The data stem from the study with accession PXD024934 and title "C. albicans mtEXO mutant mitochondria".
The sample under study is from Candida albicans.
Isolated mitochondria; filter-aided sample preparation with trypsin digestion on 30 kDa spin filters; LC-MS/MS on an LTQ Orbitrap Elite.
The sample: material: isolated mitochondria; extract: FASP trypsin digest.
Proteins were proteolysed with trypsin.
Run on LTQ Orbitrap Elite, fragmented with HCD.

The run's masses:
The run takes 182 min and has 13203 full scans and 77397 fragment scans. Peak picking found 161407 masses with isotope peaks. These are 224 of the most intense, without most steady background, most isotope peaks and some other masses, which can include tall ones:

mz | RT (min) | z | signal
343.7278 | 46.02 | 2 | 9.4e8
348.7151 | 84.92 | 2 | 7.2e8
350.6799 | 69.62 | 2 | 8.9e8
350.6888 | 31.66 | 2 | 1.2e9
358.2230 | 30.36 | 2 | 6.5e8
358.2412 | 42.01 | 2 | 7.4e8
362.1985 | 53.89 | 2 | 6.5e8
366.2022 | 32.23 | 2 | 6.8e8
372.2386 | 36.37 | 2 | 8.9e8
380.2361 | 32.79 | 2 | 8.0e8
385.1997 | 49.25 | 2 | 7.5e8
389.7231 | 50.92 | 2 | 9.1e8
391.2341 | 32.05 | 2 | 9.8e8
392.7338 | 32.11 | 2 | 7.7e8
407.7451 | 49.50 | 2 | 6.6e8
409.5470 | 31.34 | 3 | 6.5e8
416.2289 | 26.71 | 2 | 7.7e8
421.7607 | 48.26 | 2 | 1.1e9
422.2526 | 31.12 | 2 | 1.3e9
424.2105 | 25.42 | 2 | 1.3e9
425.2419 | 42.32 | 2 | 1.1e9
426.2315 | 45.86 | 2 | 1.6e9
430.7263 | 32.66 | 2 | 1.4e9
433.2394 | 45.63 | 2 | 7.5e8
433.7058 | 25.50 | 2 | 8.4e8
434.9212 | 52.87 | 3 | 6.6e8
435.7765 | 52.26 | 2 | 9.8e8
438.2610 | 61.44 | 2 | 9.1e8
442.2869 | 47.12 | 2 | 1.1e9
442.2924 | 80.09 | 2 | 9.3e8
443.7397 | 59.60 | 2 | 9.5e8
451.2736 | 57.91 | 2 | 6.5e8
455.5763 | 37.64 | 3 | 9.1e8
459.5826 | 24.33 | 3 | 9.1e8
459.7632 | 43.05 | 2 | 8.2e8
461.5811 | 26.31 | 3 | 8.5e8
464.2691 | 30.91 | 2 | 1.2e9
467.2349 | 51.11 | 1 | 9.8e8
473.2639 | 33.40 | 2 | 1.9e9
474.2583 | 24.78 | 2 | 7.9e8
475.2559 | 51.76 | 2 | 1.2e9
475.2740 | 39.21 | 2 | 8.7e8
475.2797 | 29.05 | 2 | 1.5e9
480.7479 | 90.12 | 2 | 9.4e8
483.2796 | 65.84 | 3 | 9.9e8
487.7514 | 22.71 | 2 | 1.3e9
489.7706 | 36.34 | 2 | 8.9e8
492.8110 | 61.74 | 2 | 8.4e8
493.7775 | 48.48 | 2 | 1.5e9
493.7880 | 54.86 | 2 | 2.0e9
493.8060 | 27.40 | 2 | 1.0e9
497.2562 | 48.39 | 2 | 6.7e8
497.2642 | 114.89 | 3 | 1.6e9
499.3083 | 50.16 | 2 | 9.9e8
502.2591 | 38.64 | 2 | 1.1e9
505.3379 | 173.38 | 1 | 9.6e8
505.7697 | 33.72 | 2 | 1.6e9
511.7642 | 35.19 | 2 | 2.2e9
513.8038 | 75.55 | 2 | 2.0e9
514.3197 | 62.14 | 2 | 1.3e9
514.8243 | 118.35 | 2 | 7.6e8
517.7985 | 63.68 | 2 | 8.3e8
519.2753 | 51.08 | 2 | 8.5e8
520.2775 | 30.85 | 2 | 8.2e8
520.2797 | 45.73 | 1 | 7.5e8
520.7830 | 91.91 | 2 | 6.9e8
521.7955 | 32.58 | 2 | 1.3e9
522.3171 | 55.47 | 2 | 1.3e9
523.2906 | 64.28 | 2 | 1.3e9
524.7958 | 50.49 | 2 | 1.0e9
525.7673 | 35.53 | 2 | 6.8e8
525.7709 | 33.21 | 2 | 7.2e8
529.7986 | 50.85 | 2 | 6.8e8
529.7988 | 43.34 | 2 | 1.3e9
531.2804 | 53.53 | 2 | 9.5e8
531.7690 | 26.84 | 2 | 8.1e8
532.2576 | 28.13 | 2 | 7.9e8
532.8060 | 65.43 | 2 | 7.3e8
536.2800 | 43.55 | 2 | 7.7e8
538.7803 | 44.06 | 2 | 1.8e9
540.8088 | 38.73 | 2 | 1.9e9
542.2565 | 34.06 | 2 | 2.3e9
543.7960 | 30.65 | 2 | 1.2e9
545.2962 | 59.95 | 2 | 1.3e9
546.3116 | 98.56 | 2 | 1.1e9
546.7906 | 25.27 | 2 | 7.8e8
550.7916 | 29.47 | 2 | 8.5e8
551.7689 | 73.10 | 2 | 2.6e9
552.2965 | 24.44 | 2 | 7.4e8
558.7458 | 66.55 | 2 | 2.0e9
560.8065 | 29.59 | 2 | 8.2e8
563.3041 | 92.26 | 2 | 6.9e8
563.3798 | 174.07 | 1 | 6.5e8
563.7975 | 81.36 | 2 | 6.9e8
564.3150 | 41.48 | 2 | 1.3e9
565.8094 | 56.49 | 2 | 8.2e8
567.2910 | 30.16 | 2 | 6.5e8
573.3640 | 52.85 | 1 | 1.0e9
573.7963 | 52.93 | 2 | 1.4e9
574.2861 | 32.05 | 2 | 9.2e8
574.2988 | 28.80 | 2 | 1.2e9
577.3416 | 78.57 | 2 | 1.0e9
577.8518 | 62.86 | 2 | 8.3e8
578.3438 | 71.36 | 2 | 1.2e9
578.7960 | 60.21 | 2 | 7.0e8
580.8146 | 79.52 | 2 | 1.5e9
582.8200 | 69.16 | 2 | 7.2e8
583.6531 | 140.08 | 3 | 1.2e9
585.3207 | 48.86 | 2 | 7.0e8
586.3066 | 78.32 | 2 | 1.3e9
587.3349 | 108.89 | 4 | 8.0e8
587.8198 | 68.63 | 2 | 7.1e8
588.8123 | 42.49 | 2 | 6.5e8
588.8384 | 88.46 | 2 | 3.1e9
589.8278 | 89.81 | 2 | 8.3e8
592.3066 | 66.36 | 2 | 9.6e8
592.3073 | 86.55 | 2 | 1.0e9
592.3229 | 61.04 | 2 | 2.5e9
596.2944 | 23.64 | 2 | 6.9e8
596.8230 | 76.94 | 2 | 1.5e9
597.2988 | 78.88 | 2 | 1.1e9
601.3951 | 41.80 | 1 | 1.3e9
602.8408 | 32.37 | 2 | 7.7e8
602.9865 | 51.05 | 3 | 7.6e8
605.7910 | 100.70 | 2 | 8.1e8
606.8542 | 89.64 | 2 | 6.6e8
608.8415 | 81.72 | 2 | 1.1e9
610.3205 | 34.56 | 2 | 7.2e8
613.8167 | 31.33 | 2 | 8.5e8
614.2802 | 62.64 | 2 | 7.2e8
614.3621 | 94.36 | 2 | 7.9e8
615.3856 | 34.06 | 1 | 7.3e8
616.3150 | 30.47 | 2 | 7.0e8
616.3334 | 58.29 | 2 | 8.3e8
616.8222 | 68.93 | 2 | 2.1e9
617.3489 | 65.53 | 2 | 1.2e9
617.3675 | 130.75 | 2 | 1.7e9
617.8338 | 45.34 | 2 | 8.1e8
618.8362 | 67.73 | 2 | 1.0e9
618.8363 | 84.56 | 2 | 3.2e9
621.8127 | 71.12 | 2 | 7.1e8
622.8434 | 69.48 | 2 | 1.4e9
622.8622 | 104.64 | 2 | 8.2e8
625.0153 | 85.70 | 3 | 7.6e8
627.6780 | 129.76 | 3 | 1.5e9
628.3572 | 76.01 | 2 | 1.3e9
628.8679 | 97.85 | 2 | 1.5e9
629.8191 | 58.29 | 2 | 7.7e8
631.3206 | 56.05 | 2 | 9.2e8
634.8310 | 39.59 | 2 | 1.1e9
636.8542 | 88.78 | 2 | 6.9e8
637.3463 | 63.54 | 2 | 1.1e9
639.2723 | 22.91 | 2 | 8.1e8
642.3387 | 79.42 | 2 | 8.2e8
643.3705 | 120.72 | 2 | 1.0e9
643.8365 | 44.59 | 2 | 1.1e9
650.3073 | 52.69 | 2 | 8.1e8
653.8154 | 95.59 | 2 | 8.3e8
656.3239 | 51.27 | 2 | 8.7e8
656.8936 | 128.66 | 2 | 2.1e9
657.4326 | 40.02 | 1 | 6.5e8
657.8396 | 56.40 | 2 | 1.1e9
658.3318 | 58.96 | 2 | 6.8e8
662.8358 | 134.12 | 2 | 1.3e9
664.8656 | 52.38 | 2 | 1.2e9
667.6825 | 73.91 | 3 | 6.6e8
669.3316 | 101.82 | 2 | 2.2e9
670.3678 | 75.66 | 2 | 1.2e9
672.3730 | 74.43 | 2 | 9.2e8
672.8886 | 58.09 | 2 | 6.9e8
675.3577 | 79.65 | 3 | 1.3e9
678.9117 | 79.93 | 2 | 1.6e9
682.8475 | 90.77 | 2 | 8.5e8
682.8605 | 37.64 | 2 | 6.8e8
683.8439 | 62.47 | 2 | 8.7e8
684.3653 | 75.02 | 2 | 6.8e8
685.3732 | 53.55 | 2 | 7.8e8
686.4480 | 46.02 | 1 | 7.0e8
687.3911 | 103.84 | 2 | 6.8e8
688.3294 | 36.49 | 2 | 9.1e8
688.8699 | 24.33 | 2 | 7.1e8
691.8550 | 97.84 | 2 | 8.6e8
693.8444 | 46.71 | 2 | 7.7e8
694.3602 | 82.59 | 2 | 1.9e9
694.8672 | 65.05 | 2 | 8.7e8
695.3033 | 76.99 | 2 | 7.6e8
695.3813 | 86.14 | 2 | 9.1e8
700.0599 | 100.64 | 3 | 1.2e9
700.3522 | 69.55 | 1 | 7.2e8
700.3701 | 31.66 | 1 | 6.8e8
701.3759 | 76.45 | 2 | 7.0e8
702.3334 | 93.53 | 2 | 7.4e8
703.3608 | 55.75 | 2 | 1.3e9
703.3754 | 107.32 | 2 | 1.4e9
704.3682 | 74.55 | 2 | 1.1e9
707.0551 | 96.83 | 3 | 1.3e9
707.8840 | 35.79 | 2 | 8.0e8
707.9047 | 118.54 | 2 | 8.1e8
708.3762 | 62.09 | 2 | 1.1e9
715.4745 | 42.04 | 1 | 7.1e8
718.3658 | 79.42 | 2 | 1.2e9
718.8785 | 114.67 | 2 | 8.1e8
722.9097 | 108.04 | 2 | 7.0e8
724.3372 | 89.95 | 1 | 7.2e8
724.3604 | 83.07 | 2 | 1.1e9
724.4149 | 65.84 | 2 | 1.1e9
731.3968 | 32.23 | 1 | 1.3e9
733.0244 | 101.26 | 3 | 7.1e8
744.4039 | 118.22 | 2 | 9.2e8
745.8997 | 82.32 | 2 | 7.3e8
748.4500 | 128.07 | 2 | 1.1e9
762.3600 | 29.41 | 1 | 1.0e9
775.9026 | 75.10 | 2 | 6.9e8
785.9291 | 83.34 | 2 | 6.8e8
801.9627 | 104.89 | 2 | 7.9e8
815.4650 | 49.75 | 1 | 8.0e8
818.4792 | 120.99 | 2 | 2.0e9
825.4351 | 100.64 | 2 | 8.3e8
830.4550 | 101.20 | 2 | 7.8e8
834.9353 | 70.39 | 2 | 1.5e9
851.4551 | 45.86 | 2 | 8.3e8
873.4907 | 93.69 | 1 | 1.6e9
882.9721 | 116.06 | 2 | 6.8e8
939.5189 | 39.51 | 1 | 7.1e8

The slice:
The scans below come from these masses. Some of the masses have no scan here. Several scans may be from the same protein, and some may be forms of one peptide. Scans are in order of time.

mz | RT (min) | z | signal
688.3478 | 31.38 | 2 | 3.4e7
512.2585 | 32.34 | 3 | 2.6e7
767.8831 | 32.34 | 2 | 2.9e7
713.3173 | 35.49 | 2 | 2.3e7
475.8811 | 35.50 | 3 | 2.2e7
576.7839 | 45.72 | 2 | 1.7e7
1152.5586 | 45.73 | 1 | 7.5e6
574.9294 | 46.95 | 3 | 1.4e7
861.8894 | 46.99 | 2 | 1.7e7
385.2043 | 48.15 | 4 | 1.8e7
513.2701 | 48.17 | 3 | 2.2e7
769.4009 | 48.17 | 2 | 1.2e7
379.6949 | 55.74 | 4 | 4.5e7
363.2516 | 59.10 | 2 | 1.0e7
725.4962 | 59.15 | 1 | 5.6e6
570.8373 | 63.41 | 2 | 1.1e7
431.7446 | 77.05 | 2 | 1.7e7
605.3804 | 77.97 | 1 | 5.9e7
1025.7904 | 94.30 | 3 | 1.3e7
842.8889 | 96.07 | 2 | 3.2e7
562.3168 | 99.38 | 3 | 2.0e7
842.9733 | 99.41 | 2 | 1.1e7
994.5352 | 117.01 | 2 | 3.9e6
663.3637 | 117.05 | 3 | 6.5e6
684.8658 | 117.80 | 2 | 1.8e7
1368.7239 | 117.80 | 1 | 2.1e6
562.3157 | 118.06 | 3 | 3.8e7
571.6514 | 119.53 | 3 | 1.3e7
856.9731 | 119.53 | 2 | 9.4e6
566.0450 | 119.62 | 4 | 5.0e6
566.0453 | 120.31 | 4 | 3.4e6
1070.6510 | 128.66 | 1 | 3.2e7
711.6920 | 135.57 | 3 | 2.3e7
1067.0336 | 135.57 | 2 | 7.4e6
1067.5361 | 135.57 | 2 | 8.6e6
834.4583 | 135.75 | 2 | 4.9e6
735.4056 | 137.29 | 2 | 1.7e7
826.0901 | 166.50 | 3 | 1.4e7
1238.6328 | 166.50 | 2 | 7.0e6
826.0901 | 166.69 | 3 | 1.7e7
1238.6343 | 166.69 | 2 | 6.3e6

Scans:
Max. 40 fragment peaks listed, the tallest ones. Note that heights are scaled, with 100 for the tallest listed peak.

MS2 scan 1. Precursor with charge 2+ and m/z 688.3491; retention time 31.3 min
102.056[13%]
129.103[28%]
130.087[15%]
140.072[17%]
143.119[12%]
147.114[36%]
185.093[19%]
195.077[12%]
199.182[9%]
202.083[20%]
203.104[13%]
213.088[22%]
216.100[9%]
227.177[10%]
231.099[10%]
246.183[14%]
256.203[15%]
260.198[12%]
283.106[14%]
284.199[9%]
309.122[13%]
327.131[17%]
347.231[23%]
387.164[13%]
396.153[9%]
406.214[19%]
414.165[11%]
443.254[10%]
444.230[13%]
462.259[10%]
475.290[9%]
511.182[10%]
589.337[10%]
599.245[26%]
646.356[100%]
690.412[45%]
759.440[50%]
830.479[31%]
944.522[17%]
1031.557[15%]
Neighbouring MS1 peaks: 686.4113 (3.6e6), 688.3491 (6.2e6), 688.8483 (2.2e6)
Peak annotations: 646.356 is y(6)+; 759.440 is y(7)+; 147.114 is y(1)+; 830.479 is y(8)+; 129.103 is y(1)-H2O+; 599.245 is b(6)-H2O+; 347.231 is y(3)+; 213.088 is b(2)-H2O+; 202.083 is int NS; 944.522 is y(9)+; 327.131 is b(3)-H2O+; 130.087 is y(1)-NH3+; 1031.557 is y(10)+; 102.056 is a(1)+; 203.104 is a(2)+; 387.164 is int NSNA; 260.198 is y(2)+; 414.165 is b(4)-H2O+; 231.099 is b(2)+; 589.337 is y(5)+; 216.100 is int TN; 475.290 is y(4)+
Likeliest peptide: ETNSNAIGNQSLK (confidence 99%)

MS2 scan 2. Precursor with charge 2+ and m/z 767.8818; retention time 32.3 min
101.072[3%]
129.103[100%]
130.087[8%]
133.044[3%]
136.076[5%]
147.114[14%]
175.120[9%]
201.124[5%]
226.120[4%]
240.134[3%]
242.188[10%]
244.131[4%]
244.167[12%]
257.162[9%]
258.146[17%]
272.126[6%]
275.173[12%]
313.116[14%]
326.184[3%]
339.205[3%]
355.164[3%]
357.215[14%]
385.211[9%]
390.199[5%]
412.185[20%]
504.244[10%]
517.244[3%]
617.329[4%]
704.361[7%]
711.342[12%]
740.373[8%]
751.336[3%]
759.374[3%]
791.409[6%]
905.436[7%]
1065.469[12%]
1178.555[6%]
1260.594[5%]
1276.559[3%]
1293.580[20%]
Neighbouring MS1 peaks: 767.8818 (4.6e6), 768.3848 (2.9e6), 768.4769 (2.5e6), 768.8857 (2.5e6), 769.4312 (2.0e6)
Peak annotations: 129.103 is y(1)-H2O+; 1293.580 is y(11)+; 258.146 is y(2)-NH3+; 357.215 is b(3)+; 147.114 is y(1)+; 1065.469 is y(9)+; 275.173 is y(2)+; 711.342 is y(12)++; 242.188 is b(2)+; 504.244 is y(4)+; 257.162 is y(2)-H2O+; 130.087 is y(1)-NH3+; 905.436 is y(8)+; 704.361 is y(6)+; 1178.555 is y(10)+; 201.124 is int SL; 390.199 is y(3)+; 1260.594 is b(11)+; 617.329 is y(5)+; 244.131 is int KD; 759.374 is prec-NH3++; 1276.559 is y(11)-NH3+; 101.072 is imm(Q); 339.205 is b(3)-H2O+; 133.044 is imm(C(cam)); 517.244 is int KDLC[Carbamidomethyl]
Likeliest peptide: IKDLC[Carbamidomethyl]NSSLNDQK (confidence 99%)

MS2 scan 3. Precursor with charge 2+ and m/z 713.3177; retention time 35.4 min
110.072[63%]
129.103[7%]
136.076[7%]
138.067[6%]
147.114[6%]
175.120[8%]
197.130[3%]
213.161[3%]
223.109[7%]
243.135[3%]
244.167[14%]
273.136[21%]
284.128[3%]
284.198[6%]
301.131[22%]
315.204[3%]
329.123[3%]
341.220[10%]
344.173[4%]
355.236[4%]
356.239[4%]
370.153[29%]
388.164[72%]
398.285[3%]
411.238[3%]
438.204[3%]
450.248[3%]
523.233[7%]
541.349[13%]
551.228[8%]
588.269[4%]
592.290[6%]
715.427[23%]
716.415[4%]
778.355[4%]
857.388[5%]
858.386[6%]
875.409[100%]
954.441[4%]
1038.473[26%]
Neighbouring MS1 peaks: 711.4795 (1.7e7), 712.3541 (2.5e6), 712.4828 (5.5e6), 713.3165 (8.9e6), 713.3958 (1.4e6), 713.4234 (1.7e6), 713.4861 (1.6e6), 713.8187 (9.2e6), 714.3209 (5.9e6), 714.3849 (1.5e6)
Peak annotations: 875.409 is y(8)+; 388.164 is b(3)+; 110.072 is imm(H); 370.153 is b(3)-H2O+; 1038.473 is y(9)+; 301.131 is int YH; 273.136 is int YH-CO; 175.120 is y(1)+; 551.228 is b(4)+; 136.076 is imm(Y); 523.233 is a(4)+; 223.109 is a(2)+; 592.290 is y(5)+; 858.386 is y(8)-NH3+; 778.355 is y(7)+; 588.269 is y(10)++; 438.204 is y(8)++
Likeliest peptide: SYHYPGEVC[Carbamidomethyl]GTR (confidence 99%)

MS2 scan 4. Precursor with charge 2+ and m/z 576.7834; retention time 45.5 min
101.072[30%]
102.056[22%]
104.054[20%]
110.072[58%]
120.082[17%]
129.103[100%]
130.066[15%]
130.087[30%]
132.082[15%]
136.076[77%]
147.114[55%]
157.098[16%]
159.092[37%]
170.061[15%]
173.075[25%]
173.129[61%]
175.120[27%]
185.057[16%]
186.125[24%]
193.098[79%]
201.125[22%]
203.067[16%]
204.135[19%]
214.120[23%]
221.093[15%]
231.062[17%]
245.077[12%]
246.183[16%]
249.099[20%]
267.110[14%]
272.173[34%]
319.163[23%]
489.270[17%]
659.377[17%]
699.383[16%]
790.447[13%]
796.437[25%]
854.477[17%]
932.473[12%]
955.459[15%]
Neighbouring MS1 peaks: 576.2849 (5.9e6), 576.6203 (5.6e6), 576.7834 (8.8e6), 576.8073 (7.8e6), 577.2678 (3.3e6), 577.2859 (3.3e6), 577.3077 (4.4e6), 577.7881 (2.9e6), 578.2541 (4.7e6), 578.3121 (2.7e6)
Peak annotations: 129.103 is y(1)-H2O+; 193.098 is a(2)+; 136.076 is imm(Y); 147.114 is y(1)+; 130.087 is y(1)-NH3+; 186.125 is y(2)-H2O+; 319.163 is y(3)+; 204.135 is y(2)+; 659.377 is y(7)+; 489.270 is y(5)+; 221.093 is b(2)+; 932.473 is y(10)+
Likeliest peptide: GYDSAGIAVDGK (confidence 99%)

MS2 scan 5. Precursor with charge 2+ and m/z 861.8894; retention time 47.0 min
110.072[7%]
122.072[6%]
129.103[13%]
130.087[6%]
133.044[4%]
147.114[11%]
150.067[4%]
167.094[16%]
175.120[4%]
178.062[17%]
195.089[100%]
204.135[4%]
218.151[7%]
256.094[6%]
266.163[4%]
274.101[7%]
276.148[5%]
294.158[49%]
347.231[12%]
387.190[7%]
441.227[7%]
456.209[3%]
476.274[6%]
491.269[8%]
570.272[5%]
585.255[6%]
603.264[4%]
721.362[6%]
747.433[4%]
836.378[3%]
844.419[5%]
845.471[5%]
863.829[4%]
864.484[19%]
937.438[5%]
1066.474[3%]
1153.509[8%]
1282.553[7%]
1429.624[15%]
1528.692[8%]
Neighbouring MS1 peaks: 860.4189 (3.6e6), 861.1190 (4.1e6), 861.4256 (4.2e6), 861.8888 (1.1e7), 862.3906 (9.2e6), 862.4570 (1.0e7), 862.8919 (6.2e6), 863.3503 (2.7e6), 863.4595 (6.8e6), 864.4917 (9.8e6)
Peak annotations: 195.089 is b(2)+; 294.158 is b(3)+; 167.094 is a(2)+; 1429.624 is y(12)+; 129.103 is y(1)-H2O+; 147.114 is y(1)+; 491.269 is y(4)+; 1153.509 is y(10)+; 1528.692 is y(13)+; 218.151 is y(2)+; 110.072 is imm(H); 441.227 is b(4)+; 1282.553 is y(11)+; 721.362 is y(6)+; 130.087 is y(1)-NH3+; 570.272 is b(5)+; 276.148 is b(3)-H2O+; 937.438 is y(8)+; 133.044 is imm(C(cam)); 266.163 is a(3)+; 1066.474 is y(9)+
Likeliest peptide: GHVFESETDTEC[Carbamidomethyl]IAK (confidence 99%)

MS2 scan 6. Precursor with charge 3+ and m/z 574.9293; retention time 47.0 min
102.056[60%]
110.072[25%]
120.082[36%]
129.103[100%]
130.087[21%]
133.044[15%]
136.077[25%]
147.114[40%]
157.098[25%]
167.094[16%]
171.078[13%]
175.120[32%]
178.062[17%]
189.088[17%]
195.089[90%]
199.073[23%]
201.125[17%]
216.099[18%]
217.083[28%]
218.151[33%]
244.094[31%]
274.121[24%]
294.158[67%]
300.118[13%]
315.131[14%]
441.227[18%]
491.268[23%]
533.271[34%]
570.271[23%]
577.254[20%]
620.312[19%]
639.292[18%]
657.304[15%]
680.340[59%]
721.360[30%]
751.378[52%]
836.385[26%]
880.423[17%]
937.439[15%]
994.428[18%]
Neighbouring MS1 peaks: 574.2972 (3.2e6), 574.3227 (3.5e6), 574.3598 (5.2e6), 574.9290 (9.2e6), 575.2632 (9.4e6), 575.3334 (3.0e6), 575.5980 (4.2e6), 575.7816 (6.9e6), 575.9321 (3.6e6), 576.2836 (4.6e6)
Same neutral mass as scan 5, in a different charge state and at about the same time. The peaks in common include scan 5's b(3)+, b(4)+, b(5)+, y(1)+, y(2)+, y(4)+, y(6)+ and y(8)+.
Peak annotations: 129.103 is y(1)-H2O+; 195.089 is b(2)+; 294.158 is b(3)+; 102.056 is imm(E); 147.114 is y(1)+; 120.082 is imm(F); 218.151 is y(2)+; 721.360 is y(6)+; 217.083 is int ES; 836.385 is y(7)+; 110.072 is imm(H); 491.268 is y(4)+; 199.073 is int ES-H2O; 570.271 is b(5)+; 130.087 is y(1)-NH3+; 577.254 is y(10)++; 620.312 is y(5)+; 639.292 is b(6)-H2O+; 441.227 is b(4)+; 201.125 is y(2)-NH3+; 189.088 is int ES-CO; 167.094 is a(2)+; 937.439 is y(8)+; 133.044 is imm(C(cam)); 657.304 is b(6)+
Likeliest peptide: GHVFESETDTEC[Carbamidomethyl]IAK (confidence 99%)
Likely also present: GVNEAFSEAAR [z=2] - 157.098 is b(2)+; 175.120 is y(1)+; 533.271 is y(5)+; 680.340 is y(6)+; 751.378 is y(7)+; 880.423 is y(8)+

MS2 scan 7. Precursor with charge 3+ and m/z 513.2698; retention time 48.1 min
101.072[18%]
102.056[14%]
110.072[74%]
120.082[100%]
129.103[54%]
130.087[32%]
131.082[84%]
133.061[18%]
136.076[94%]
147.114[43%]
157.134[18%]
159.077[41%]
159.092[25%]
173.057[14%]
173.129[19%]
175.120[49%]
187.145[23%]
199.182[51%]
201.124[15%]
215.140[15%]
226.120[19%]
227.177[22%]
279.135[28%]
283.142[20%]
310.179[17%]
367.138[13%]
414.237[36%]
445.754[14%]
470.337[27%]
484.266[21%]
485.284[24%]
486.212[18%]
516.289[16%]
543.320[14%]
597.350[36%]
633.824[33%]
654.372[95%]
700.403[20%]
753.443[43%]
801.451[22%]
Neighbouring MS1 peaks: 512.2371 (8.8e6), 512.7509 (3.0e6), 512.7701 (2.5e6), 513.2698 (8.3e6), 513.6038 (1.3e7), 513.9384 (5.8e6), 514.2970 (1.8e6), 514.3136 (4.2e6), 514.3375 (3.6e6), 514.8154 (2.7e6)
Peak annotations: 120.082 is imm(F); 654.372 is y(6)+; 131.082 is a(2)+; 110.072 is imm(H); 175.120 is y(1)+; 753.443 is y(7)+; 159.077 is b(2)+; 597.350 is y(5)+; 633.824 is y(11)++; 484.266 is y(4)+; 445.754 is y(8)++; 367.138 is int DNH
Likeliest peptide: SAIFDNHVGIAHTR (confidence 99%)

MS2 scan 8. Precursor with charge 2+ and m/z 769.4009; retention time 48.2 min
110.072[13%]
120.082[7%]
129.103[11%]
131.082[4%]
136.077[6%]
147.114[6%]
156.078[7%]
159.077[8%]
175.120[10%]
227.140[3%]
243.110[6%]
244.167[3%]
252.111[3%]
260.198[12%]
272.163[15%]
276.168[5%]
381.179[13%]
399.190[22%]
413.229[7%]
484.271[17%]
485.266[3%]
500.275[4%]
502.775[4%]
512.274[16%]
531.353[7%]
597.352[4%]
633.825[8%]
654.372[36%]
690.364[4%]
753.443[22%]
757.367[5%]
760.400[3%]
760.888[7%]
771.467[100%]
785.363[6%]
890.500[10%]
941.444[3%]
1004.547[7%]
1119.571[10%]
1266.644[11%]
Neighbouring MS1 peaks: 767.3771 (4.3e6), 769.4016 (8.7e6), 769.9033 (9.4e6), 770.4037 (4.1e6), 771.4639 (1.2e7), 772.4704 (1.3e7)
The same neutral mass as scan 7, in a different charge state and at about the same time. Shared peaks include scan 7's b(2)+, y(1)+, y(4)+, y(5)+, y(6)+, y(7)+ and y(11)++.
Peak annotations: 654.372 is y(6)+; 753.443 is y(7)+; 484.271 is y(4)+; 272.163 is b(3)+; 110.072 is imm(H); 1266.644 is y(11)+; 1119.571 is y(10)+; 175.120 is y(1)+; 890.500 is y(8)+; 159.077 is b(2)+; 633.825 is y(11)++; 120.082 is imm(F); 760.888 is prec-NH3++; 1004.547 is y(9)+; 413.229 is y(3)+; 785.363 is b(7)+; 276.168 is y(2)+; 757.367 is a(7)+; 502.775 is y(9)++; 131.082 is a(2)+; 690.364 is y(12)++; 597.352 is y(5)+; 244.167 is a(3)+; 760.400 is prec-H2O++; 252.111 is int NH; 941.444 is b(9)+
Likeliest peptide: SAIFDNHVGIAHTR (confidence 99%)

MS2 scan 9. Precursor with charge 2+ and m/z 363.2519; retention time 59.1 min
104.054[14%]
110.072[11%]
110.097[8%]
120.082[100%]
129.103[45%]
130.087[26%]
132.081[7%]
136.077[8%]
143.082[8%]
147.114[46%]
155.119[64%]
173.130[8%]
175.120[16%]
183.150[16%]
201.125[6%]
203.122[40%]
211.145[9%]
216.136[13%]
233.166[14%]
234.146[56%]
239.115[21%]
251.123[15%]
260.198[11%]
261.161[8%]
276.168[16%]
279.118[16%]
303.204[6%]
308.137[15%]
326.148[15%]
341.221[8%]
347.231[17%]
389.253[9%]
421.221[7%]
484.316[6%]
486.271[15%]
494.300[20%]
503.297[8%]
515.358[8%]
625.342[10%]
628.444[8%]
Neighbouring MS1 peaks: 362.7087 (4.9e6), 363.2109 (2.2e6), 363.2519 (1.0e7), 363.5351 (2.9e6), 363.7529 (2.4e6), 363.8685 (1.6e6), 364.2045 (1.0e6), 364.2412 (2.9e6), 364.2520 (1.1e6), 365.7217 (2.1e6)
Peak annotations: 147.114 is y(1)+; 129.103 is y(1)-H2O+; 130.087 is y(1)-NH3+; 183.150 is a(2)+; 211.145 is b(2)+; 628.444 is y(6)+; 515.358 is y(5)+; 303.204 is y(3)+
Likeliest peptide: PLLVGVK (confidence 95%)

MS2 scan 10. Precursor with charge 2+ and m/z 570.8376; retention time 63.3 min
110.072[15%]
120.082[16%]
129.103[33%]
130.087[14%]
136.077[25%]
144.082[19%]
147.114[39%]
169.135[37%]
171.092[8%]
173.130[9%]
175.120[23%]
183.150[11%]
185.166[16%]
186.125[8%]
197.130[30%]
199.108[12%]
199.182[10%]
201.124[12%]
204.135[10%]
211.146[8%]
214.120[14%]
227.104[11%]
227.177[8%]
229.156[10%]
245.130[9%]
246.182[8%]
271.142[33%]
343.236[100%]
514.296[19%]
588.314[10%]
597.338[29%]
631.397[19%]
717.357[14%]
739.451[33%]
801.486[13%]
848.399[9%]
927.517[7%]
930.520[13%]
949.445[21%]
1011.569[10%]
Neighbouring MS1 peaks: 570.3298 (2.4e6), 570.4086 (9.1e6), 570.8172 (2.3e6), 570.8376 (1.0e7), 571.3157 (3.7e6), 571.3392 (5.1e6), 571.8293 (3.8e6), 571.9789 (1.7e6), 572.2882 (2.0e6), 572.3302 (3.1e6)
Peak annotations: 147.114 is y(1)+; 129.103 is y(1)-H2O+; 514.296 is y(10)++; 130.087 is y(1)-NH3+; 801.486 is y(8)+; 183.150 is a(2)+; 204.135 is y(2)+; 186.125 is y(2)-H2O+; 211.146 is b(2)+
Likeliest peptide: LPEGTVLQVGK (confidence 99%)

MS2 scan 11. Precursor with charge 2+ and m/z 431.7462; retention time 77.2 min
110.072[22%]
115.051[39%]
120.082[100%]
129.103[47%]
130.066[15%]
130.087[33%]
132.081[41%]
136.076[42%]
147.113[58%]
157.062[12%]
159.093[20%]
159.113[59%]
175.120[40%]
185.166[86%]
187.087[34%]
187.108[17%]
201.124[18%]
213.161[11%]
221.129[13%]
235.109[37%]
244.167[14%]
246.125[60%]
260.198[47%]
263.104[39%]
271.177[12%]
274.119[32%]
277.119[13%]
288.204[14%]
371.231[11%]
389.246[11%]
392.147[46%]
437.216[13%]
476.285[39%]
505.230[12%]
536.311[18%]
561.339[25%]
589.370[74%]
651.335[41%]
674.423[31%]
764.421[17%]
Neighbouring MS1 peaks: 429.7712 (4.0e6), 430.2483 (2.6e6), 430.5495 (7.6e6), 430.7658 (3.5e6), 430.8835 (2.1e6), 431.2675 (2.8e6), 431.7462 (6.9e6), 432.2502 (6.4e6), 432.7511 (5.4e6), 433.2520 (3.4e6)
Peak annotations: 589.370 is y(5)+; 246.125 is a(2)+; 175.120 is y(1)+; 476.285 is y(4)+; 274.119 is b(2)+; 159.093 is imm(W); 288.204 is y(2)+; 271.177 is y(2)-NH3+
Likeliest peptide: SWLSTIR (confidence 99%)

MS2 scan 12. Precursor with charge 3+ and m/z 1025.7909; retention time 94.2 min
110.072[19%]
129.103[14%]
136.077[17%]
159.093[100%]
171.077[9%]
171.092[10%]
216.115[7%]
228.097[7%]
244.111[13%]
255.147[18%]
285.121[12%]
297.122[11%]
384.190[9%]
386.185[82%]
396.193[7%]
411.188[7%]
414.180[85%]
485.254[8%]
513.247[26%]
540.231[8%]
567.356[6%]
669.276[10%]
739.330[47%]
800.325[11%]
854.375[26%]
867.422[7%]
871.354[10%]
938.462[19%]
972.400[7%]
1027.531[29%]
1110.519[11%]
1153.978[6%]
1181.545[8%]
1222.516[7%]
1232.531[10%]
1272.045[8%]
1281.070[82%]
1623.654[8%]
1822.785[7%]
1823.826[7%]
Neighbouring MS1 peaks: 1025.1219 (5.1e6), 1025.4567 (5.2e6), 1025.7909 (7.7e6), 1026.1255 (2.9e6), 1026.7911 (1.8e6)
Peak annotations: nothing assigned
Likeliest peptide: no reliable match

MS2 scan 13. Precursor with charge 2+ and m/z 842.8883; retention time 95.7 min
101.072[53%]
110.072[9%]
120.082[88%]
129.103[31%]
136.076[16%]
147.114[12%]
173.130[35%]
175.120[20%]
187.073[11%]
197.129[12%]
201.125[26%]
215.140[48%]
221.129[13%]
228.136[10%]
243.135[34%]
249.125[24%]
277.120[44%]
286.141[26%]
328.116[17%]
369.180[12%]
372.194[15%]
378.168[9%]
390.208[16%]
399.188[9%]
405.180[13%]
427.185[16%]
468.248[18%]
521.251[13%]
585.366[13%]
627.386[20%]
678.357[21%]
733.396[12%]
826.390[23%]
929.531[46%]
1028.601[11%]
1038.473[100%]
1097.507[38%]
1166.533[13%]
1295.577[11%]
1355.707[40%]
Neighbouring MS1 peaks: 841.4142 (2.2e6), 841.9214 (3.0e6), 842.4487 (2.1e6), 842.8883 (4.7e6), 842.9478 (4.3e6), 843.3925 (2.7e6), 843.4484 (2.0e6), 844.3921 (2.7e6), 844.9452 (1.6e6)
Peak annotations: 1038.473 is y(9)+; 120.082 is imm(F); 101.072 is imm(Q); 215.140 is a(2)+; 243.135 is b(2)+; 826.390 is y(7)+; 175.120 is y(1)+; 390.208 is b(3)+; 372.194 is b(3)-H2O+; 521.251 is y(4)+; 1166.533 is y(10)+; 405.180 is int FEQ; 1295.577 is y(11)+
Likeliest peptide: EIFEQPDSAFNTMR (confidence 99%)

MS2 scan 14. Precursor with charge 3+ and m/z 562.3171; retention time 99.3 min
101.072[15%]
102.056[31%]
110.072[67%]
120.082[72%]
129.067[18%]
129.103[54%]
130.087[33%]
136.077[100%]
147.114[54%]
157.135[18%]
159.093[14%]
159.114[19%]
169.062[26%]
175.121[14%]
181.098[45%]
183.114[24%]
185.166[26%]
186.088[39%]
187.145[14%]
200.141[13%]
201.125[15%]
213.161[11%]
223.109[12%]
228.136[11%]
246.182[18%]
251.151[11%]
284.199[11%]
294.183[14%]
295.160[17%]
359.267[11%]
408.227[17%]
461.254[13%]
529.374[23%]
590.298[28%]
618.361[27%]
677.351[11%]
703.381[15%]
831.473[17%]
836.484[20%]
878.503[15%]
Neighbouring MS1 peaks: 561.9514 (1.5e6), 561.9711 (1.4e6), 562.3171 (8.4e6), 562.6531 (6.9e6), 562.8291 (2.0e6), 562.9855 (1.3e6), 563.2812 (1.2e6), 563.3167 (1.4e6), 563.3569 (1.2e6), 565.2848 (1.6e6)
Peak annotations: 136.077 is imm(Y); 110.072 is imm(H); 129.103 is y(1)-H2O+; 147.114 is y(1)+; 130.087 is y(1)-NH3+; 102.056 is imm(E); 590.298 is b(5)-NH3+; 185.166 is int VL-CO; 529.374 is y(5)+; 836.484 is y(8)+; 246.182 is y(2)+; 295.160 is b(5)-H2O++; 101.072 is a(1)+; 703.381 is b(6)-NH3+; 461.254 is b(4)-NH3+; 200.141 is a(2)+; 284.199 is int GLL; 359.267 is y(3)+; 251.151 is int LH; 228.136 is b(2)+; 213.161 is int VL
Likeliest peptide: QVLHELEGSYGLLVK (confidence 90%)

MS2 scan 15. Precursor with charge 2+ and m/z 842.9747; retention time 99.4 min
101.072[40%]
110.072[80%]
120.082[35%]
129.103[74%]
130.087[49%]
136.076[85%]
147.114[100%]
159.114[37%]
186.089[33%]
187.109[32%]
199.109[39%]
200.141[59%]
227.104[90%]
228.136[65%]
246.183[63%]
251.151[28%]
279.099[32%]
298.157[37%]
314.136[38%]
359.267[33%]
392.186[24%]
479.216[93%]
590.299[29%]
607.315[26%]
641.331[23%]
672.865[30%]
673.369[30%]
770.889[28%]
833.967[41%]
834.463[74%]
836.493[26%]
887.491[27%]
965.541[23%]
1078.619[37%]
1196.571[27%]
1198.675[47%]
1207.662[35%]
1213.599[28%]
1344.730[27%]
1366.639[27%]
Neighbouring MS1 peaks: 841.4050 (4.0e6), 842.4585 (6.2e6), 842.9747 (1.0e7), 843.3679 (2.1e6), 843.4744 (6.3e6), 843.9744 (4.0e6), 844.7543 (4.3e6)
The same neutral mass as scan 14, at another charge and at about the same time. Recurring here: that scan's b(2)+, y(1)+, y(2)+, y(3)+ and y(8)+.
Peak annotations: 147.114 is y(1)+; 136.076 is imm(Y); 110.072 is imm(H); 834.463 is prec-NH3++; 129.103 is y(1)-H2O+; 228.136 is b(2)+; 246.183 is y(2)+; 200.141 is a(2)+; 130.087 is y(1)-NH3+; 833.967 is prec-H2O++; 101.072 is a(1)+; 1078.619 is y(10)+; 1207.662 is y(11)+; 359.267 is y(3)+; 672.865 is y(12)++; 673.369 is y(12)++ isotope; 590.299 is b(5)-NH3+; 1213.599 is b(11)+; 251.151 is int LH; 1344.730 is y(12)+; 1196.571 is b(11)-NH3+; 836.493 is y(8)+; 965.541 is y(9)+
Likeliest peptide: QVLHELEGSYGLLVK (confidence 99%)

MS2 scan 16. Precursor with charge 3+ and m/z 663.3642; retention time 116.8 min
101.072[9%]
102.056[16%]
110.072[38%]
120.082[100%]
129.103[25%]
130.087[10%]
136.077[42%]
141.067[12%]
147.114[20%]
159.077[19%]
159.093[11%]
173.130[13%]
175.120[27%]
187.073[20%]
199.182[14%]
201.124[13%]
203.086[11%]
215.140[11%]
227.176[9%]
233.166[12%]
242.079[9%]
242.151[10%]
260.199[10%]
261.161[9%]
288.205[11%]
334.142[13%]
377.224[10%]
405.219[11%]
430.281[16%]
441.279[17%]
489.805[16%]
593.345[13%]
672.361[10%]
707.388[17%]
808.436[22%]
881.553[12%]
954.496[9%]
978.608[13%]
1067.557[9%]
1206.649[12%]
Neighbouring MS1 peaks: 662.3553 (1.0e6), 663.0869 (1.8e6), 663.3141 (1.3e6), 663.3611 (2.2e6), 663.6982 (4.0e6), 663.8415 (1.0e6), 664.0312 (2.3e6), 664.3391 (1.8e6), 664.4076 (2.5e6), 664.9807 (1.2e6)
Peak annotations: 120.082 is imm(F); 136.077 is imm(Y); 110.072 is imm(H); 175.120 is y(1)+; 808.436 is y(7)+; 187.073 is b(2)+; 159.077 is a(2)+; 707.388 is y(6)+; 102.056 is imm(E); 430.281 is y(4)+; 199.182 is int II-CO; 593.345 is y(5)+; 334.142 is b(3)+; 1206.649 is y(11)+; 233.166 is int FI-CO; 215.140 is int IT; 288.205 is y(2)+; 672.361 is y(12)++; 227.176 is int II; 261.161 is int FI; 1067.557 is b(10)+
Likeliest peptide: GEFIVVHN[Deamidated]GIITNYAALR (confidence 95%)

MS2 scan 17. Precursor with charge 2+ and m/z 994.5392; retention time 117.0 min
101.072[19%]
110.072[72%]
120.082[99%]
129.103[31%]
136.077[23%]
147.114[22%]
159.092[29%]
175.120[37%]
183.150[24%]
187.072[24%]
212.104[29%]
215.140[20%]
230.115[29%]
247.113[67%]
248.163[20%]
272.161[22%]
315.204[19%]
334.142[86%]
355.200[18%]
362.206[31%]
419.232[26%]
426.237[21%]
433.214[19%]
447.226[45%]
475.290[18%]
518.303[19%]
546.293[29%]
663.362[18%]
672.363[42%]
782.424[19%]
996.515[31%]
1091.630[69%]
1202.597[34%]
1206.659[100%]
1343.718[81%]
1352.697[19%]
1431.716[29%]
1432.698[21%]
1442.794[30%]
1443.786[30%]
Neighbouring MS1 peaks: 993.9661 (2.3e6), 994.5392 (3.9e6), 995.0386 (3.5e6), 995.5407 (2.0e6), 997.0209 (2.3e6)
Same neutral mass as scan 16, in a different charge state and at about the same time. Recurring here: scan 16's b(2)+, b(3)+, y(1)+, y(11)+ and y(12)++.
Peak annotations: 1206.659 is y(11)+; 120.082 is imm(F); 334.142 is b(3)+; 1343.718 is y(12)+; 110.072 is imm(H); 1091.630 is y(10)+; 447.226 is b(4)+; 672.363 is y(12)++; 175.120 is y(1)+; 1443.786 is y(13)+ isotope; 1442.794 is y(13)+; 546.293 is b(5)+; 419.232 is a(4)+; 187.072 is b(2)+; 136.077 is imm(Y); 215.140 is int IT; 518.303 is a(5)+; 782.424 is b(7)+; 663.362 is y(12)-H2O++
Likeliest peptide: GEFIVVHN[Deamidated]GIITNYAALR (confidence 90%)

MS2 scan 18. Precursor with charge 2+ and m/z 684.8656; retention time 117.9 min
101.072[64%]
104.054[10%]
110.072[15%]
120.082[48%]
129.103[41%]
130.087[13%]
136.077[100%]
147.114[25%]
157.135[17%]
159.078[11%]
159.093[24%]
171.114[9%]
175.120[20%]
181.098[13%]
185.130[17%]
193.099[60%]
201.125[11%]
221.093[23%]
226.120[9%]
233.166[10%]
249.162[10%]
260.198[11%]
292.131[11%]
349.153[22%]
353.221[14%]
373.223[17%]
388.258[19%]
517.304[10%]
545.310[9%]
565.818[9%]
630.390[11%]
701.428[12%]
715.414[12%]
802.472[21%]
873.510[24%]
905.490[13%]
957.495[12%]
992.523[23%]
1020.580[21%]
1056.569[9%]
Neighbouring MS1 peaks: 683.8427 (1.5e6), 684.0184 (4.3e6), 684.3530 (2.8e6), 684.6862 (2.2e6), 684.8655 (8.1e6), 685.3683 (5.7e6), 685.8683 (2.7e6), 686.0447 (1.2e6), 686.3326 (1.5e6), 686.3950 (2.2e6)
Peak annotations: 136.077 is imm(Y); 101.072 is imm(Q); 193.099 is a(2)+; 120.082 is imm(F); 129.103 is y(1)-H2O+; 147.114 is y(1)+; 873.510 is y(9)+; 221.093 is b(2)+; 349.153 is b(3)+; 1020.580 is y(10)+; 802.472 is y(8)+; 388.258 is y(4)+; 157.135 is int AL-CO; 185.130 is int AL; 130.087 is y(1)-NH3+; 701.428 is y(7)+; 260.198 is y(2)+; 292.131 is int YQ; 630.390 is y(6)+; 517.304 is y(5)+; 565.818 is y(11)-H2O++
Likeliest peptide: GYQFATALEGALK (confidence 99%)

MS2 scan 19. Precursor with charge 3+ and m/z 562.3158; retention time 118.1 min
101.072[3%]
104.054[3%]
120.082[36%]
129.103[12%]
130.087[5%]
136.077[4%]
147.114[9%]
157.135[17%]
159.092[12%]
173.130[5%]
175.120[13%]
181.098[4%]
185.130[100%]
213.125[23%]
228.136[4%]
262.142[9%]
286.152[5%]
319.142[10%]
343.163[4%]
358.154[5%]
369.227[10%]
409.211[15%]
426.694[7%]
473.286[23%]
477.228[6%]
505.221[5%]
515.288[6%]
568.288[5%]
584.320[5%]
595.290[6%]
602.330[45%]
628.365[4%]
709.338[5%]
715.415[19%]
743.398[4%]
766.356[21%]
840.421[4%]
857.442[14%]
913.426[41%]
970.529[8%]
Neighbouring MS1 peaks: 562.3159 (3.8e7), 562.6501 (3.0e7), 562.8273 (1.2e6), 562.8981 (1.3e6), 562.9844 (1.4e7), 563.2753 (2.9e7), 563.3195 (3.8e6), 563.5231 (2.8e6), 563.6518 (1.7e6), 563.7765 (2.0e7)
Peak annotations: 602.330 is y(5)+; 473.286 is y(4)+; 715.415 is y(6)+; 857.442 is b(8)+; 175.120 is y(1)+; 970.529 is b(9)+; 515.288 is b(5)+; 286.152 is y(2)-NH3+; 584.320 is y(5)-H2O+; 743.398 is b(7)+; 840.421 is b(8)-NH3+; 628.365 is b(6)+; 343.163 is int IDN; 101.072 is imm(Q)
Likeliest peptide: SKGEIIDNLIEGLQR (confidence 99%)

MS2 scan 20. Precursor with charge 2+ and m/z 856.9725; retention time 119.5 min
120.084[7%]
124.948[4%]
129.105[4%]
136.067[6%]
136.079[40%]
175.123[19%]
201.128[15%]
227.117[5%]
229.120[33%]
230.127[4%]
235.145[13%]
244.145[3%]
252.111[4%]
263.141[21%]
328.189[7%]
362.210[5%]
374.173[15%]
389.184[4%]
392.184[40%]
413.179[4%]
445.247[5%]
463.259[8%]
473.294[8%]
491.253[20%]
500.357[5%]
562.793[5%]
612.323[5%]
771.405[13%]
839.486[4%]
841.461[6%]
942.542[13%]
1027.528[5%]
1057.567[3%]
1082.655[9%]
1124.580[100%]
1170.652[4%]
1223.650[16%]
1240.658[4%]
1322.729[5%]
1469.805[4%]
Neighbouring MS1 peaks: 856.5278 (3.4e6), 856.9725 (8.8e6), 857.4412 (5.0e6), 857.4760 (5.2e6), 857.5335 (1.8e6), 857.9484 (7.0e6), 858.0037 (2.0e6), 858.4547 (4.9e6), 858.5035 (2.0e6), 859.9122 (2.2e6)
Peak annotations: 491.253 is b(9)-NH3++; 942.542 is y(8)+; 771.405 is b(7)+; 463.259 is y(8)-NH3++; 227.117 is b(2)-NH3+; 612.323 is b(11)-NH3++; 1469.805 is y(13)+; 1240.658 is b(11)+; 413.179 is b(4)-NH3+; 1170.652 is y(10)+; 1057.567 is y(9)+
Likeliest peptide: SRGEIIDNLIEGLQR (confidence 90%)
Likely also present: EVYVVPGETALAFYR [z=2] - 229.120 is b(2)+; 392.184 is b(3)+; 841.461 is y(7)+; 1027.528 is y(9)+; 1124.580 is y(10)+; 1223.650 is y(11)+

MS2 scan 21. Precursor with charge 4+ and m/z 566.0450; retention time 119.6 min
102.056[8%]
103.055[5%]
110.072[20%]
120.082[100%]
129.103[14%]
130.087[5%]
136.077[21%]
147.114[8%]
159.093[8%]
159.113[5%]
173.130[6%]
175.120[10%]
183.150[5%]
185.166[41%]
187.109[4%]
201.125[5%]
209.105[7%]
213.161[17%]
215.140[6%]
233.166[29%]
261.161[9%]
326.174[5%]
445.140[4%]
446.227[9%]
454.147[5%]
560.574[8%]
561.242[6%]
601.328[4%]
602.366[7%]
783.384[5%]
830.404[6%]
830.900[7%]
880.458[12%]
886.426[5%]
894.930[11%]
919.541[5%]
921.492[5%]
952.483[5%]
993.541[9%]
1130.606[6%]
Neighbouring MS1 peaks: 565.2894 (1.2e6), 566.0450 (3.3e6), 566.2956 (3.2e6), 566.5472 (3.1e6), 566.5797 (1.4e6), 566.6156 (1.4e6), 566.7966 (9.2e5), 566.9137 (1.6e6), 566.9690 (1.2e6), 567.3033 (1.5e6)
Peak annotations: nothing assigned
Likeliest peptide: not identified

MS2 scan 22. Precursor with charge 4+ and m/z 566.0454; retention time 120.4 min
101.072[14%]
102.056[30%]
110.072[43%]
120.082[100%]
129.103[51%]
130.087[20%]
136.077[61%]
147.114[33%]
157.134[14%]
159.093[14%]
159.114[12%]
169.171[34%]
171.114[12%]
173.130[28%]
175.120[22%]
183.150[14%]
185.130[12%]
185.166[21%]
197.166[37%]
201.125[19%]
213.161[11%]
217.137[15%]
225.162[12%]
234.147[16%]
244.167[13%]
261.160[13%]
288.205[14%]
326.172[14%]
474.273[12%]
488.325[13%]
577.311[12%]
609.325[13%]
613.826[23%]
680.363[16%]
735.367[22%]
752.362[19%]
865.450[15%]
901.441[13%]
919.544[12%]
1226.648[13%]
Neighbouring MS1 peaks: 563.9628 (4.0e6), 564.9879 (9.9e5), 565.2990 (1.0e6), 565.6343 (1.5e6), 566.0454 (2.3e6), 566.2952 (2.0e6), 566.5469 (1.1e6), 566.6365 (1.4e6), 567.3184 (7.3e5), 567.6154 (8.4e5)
Peak annotations: 120.082 is imm(F); 136.077 is imm(Y); 110.072 is imm(H); 102.056 is imm(E); 175.120 is y(1)+; 752.362 is y(6)+; 865.450 is y(7)+; 288.205 is y(2)+; 488.325 is b(4)+; 474.273 is y(4)+
Likeliest peptide: KVLFLEDDDIAHIYDGELR (confidence 90%)

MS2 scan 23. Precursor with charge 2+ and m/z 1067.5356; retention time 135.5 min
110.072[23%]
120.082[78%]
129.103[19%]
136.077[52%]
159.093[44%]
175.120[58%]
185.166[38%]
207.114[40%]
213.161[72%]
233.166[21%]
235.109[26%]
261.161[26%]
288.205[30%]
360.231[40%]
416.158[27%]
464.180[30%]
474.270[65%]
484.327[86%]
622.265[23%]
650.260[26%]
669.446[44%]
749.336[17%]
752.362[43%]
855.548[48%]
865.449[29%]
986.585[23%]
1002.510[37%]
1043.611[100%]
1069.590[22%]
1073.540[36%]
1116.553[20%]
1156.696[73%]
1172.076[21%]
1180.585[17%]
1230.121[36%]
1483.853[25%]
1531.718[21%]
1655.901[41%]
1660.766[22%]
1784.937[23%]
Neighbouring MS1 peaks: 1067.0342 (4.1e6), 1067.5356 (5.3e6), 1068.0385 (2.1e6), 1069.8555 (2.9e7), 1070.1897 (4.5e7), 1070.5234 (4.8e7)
Peak annotations: 120.082 is imm(F); 213.161 is b(2)+; 474.270 is y(4)+; 175.120 is y(1)+; 136.077 is imm(Y); 752.362 is y(6)+; 360.231 is b(3)+; 185.166 is a(2)+; 1002.510 is y(8)+; 1073.540 is y(9)+; 288.205 is y(2)+; 865.449 is y(7)+; 261.161 is int LF; 110.072 is imm(H); 1660.766 is y(14)+; 1531.718 is y(13)+; 233.166 is int LF-CO
Likeliest peptide: VLFLEDDDIAHIYDGELR with an M+1 precursor (confidence 99%)

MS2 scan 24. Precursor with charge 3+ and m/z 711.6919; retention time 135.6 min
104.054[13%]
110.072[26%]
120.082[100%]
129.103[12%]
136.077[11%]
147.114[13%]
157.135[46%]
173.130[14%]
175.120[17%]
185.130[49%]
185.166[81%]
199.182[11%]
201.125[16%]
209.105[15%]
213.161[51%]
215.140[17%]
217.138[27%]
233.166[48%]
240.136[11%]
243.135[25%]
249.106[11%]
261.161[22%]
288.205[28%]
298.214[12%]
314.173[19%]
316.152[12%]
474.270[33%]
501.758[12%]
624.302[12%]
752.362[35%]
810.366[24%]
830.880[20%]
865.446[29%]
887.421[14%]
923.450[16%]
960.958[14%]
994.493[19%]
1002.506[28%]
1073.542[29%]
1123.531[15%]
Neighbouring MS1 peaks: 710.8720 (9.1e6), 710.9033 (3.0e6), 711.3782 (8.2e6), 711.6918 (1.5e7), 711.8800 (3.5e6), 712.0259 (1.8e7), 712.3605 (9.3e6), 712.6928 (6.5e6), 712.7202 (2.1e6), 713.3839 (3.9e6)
Relative to scan 22, the neutral mass is about 128.10 Da lighter. The peaks in common include scan 22's y(1)+, y(2)+, y(4)+, y(6)+ and y(7)+.
Peak annotations: 120.082 is imm(F); 185.166 is a(2)+; 213.161 is b(2)+; 233.166 is int LF-CO; 752.362 is y(6)+; 474.270 is y(4)+; 865.446 is y(7)+; 1073.542 is y(9)+; 1002.506 is y(8)+; 288.205 is y(2)+; 110.072 is imm(H); 243.135 is int LE; 261.161 is int LF; 830.880 is y(14)++; 215.140 is int LE-CO; 175.120 is y(1)+; 209.105 is int AH; 887.421 is y(15)++; 960.958 is y(16)++; 501.758 is y(8)++; 136.077 is imm(Y)
Likeliest peptide: VLFLEDDDIAHIYDGELR (confidence 99%)
Likely also present: ALLEALADTFNDK [z=2] - 147.114 is y(1)+; 185.130 is b(2)+; 298.214 is b(3)+; 624.302 is y(5)+; 810.366 is y(7)+; 923.450 is y(8)+; 994.493 is y(9)+; 1123.531 is y(10)+

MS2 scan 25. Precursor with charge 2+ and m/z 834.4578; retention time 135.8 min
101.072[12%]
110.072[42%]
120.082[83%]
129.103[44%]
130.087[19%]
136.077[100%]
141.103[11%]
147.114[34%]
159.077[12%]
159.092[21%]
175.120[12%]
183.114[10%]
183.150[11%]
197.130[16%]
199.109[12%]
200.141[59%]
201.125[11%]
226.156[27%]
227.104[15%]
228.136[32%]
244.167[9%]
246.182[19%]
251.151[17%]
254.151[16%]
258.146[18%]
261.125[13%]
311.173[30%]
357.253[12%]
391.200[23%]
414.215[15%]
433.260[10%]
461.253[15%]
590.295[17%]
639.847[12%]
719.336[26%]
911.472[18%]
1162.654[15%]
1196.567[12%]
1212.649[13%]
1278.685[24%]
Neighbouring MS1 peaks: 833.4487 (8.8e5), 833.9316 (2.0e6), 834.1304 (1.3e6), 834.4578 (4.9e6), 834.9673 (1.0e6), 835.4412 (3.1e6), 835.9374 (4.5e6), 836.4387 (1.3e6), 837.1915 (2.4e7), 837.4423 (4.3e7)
Compared with scan 15, the neutral mass is about 17.03 Da lighter. The peaks in common include that scan's y(1)+ and y(2)+. Shifted by that mass: that scan's b(11)+ to 1196.567.
Peak annotations: 136.077 is imm(Y); 129.103 is y(1)-H2O+; 110.072 is imm(H); 147.114 is y(1)+; 246.182 is y(2)+; 130.087 is y(1)-NH3+; 590.295 is b(5)+; 461.253 is b(4)+; 1196.567 is b(11)+; 101.072 is imm(Q); 433.260 is a(4)+; 183.114 is a(2)+
Likeliest peptide: [Gln->pyro-Glu]-QVLHELEGSYGLLVK (confidence 90%)

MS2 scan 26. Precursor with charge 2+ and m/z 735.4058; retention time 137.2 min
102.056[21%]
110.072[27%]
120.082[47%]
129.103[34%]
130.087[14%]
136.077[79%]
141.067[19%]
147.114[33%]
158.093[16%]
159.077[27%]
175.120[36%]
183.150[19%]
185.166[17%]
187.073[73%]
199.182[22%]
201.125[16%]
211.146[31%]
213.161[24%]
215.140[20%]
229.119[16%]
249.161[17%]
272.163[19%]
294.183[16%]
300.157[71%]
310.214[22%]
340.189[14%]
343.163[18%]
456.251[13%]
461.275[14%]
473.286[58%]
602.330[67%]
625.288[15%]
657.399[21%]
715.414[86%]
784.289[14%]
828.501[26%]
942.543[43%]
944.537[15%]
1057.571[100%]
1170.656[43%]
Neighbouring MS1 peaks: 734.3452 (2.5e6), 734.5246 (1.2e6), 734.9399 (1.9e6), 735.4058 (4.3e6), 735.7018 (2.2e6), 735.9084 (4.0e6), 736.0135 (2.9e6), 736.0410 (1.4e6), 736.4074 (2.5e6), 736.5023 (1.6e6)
Compared with scan 19, this peptide measures about 215.13 Da lighter. Shared peaks include scan 19's y(1)+, y(4)+, y(5)+ and y(6)+. Shifted by that mass: scan 19's b(5)+ to 300.157 (b(3)+ here).
Peak annotations: 1057.571 is y(9)+; 715.414 is y(6)+; 187.073 is b(2)+; 300.157 is b(3)+; 602.330 is y(5)+; 473.286 is y(4)+; 1170.656 is y(10)+; 942.543 is y(8)+; 175.120 is y(1)+; 159.077 is a(2)+; 828.501 is y(7)+; 102.056 is imm(E); 272.163 is a(3)+; 343.163 is int IDN; 201.125 is int ID-CO; 229.119 is int ID; 158.093 is y(1)-NH3+; 625.288 is b(6)-NH3+; 456.251 is int IIDN
Likeliest peptide: GEIIDNLIEGLQR (confidence 99%)

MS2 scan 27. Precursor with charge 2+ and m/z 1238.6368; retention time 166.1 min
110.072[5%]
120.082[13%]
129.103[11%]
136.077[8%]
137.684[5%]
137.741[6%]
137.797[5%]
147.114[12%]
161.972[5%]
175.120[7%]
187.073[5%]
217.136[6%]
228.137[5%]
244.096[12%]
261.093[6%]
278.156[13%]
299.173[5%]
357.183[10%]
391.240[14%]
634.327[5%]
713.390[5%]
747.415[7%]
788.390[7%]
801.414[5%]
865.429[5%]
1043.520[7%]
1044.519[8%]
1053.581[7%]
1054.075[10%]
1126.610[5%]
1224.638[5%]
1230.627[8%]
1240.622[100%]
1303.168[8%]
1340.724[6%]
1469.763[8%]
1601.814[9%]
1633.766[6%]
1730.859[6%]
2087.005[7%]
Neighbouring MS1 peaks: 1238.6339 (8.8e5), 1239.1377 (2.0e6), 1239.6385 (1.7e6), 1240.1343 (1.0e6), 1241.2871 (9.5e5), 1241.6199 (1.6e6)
Peak annotations: 391.240 is y(3)+; 278.156 is y(2)+; 147.114 is y(1)+; 129.103 is y(1)-H2O+; 1469.763 is b(14)+; 788.390 is b(8)+; 1043.520 is b(19)++; 747.415 is y(6)+; 1340.724 is b(13)+; 1126.610 is b(11)+; 634.327 is y(5)+; 865.429 is b(16)++
Likeliest peptide: SAGESTVRPIQTLEMELNEIMK (confidence 90%)

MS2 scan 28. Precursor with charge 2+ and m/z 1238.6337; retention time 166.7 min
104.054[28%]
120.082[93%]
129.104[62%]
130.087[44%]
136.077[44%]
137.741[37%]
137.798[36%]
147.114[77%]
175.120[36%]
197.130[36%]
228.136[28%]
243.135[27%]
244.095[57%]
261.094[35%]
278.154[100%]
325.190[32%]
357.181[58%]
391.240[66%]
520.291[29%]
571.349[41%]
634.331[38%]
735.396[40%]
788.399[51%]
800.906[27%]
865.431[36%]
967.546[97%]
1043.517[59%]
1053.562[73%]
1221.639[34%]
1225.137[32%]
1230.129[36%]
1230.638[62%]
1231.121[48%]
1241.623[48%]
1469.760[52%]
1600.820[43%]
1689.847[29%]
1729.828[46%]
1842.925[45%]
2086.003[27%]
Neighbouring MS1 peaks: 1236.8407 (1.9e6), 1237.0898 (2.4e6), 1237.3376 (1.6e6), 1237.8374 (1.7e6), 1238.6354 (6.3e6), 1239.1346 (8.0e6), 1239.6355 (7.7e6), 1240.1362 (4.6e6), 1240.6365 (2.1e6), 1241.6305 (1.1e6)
Same precursor as scan 27. Recurring here: that scan's b(8)+, b(14)+, b(16)++, b(19)++, y(1)+, y(2)+, y(3)+ and y(5)+.
Peak annotations: 278.154 is y(2)+; 147.114 is y(1)+; 391.240 is y(3)+; 129.104 is y(1)-H2O+; 1230.638 is prec-NH3++ isotope; 1043.517 is b(19)++; 357.181 is int ELN; 244.095 is int NE; 1469.760 is b(14)+; 788.399 is b(8)+; 1729.828 is b(16)+; 1842.925 is b(17)+; 130.087 is y(1)-NH3+; 1600.820 is b(15)+; 735.396 is b(14)++; 634.331 is y(5)+; 1230.129 is prec-NH3++; 865.431 is b(16)++; 261.094 is int EM; 520.291 is y(4)+; 228.136 is int LN; 104.054 is imm(M); 800.906 is b(15)++; 2086.003 is b(19)+; 243.135 is int LE
Likeliest peptide: SAGESTVRPIQTLEMELNEIMK (confidence 90%)

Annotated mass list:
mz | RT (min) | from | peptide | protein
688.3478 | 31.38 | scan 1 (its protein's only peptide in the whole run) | ETNSNAIGNQSLK | Uncharacterized protein (A0A1D8PDB6) (rests on one peptide)
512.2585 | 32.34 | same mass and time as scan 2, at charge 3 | IKDLC[Carbamidomethyl]NSSLNDQK | GFA1
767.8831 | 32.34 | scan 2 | IKDLC[Carbamidomethyl]NSSLNDQK | GFA1
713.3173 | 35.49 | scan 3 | SYHYPGEVC[Carbamidomethyl]GTR | GFA1
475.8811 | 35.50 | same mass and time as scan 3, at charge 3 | SYHYPGEVC[Carbamidomethyl]GTR | GFA1
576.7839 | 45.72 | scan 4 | GYDSAGIAVDGK | GFA1
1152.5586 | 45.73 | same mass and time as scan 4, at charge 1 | GYDSAGIAVDGK | GFA1
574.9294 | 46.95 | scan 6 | GHVFESETDTEC[Carbamidomethyl]IAK | GFA1
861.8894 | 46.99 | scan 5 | GHVFESETDTEC[Carbamidomethyl]IAK | GFA1
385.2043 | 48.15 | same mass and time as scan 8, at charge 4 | SAIFDNHVGIAHTR | GFA1
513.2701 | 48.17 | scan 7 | SAIFDNHVGIAHTR | GFA1
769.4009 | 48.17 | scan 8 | SAIFDNHVGIAHTR | GFA1
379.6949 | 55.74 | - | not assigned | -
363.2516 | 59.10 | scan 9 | PLLVGVK | GFA1
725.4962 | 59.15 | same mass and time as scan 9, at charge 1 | PLLVGVK | GFA1
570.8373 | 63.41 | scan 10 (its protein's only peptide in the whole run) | LPEGTVLQVGK | AKL1 (rests on one peptide)
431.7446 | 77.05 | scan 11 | SWLSTIR | GFA1
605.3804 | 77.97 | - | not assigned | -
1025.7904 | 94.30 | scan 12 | not assigned | -
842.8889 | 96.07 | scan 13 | EIFEQPDSAFNTMR | GFA1
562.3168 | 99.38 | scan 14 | QVLHELEGSYGLLVK | GFA1
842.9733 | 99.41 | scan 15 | QVLHELEGSYGLLVK | GFA1
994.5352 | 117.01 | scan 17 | GEFIVVHN[Deamidated]GIITNYAALR | GFA1
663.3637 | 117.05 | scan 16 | GEFIVVHN[Deamidated]GIITNYAALR | GFA1
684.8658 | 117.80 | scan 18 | GYQFATALEGALK | GFA1
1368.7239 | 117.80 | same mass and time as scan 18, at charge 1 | GYQFATALEGALK | GFA1
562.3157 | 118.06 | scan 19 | SKGEIIDNLIEGLQR | GFA1
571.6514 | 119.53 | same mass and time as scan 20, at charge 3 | SRGEIIDNLIEGLQR | a variant or close relative of GFA1
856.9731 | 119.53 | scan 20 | SRGEIIDNLIEGLQR | a variant or close relative of GFA1
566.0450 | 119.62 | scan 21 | not assigned | -
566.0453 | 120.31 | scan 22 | KVLFLEDDDIAHIYDGELR | GFA1
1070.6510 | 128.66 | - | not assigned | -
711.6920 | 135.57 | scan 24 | VLFLEDDDIAHIYDGELR | GFA1
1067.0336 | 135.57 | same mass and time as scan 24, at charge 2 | VLFLEDDDIAHIYDGELR | GFA1
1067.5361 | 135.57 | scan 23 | VLFLEDDDIAHIYDGELR with an M+1 precursor | GFA1
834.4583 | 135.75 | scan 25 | [Gln->pyro-Glu]-QVLHELEGSYGLLVK | GFA1
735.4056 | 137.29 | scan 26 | GEIIDNLIEGLQR | GFA1
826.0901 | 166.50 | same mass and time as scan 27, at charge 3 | SAGESTVRPIQTLEMELNEIMK | GFA1
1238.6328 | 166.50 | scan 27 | SAGESTVRPIQTLEMELNEIMK | GFA1
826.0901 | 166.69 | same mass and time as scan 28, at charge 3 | SAGESTVRPIQTLEMELNEIMK | GFA1
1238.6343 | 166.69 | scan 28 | SAGESTVRPIQTLEMELNEIMK | GFA1

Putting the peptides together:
- Scans 2, 3, 4, 5, 6, 7, 8, 9, 11, 13, 14, 15, 16, 17, 18, 19, 20, 22, 23, 24, 25, 26, 27 and 28: 17 peptides of Glutamine--fructose-6-phosphate aminotransferase [isomerizing] (GFA1, P53704) or of its close relatives.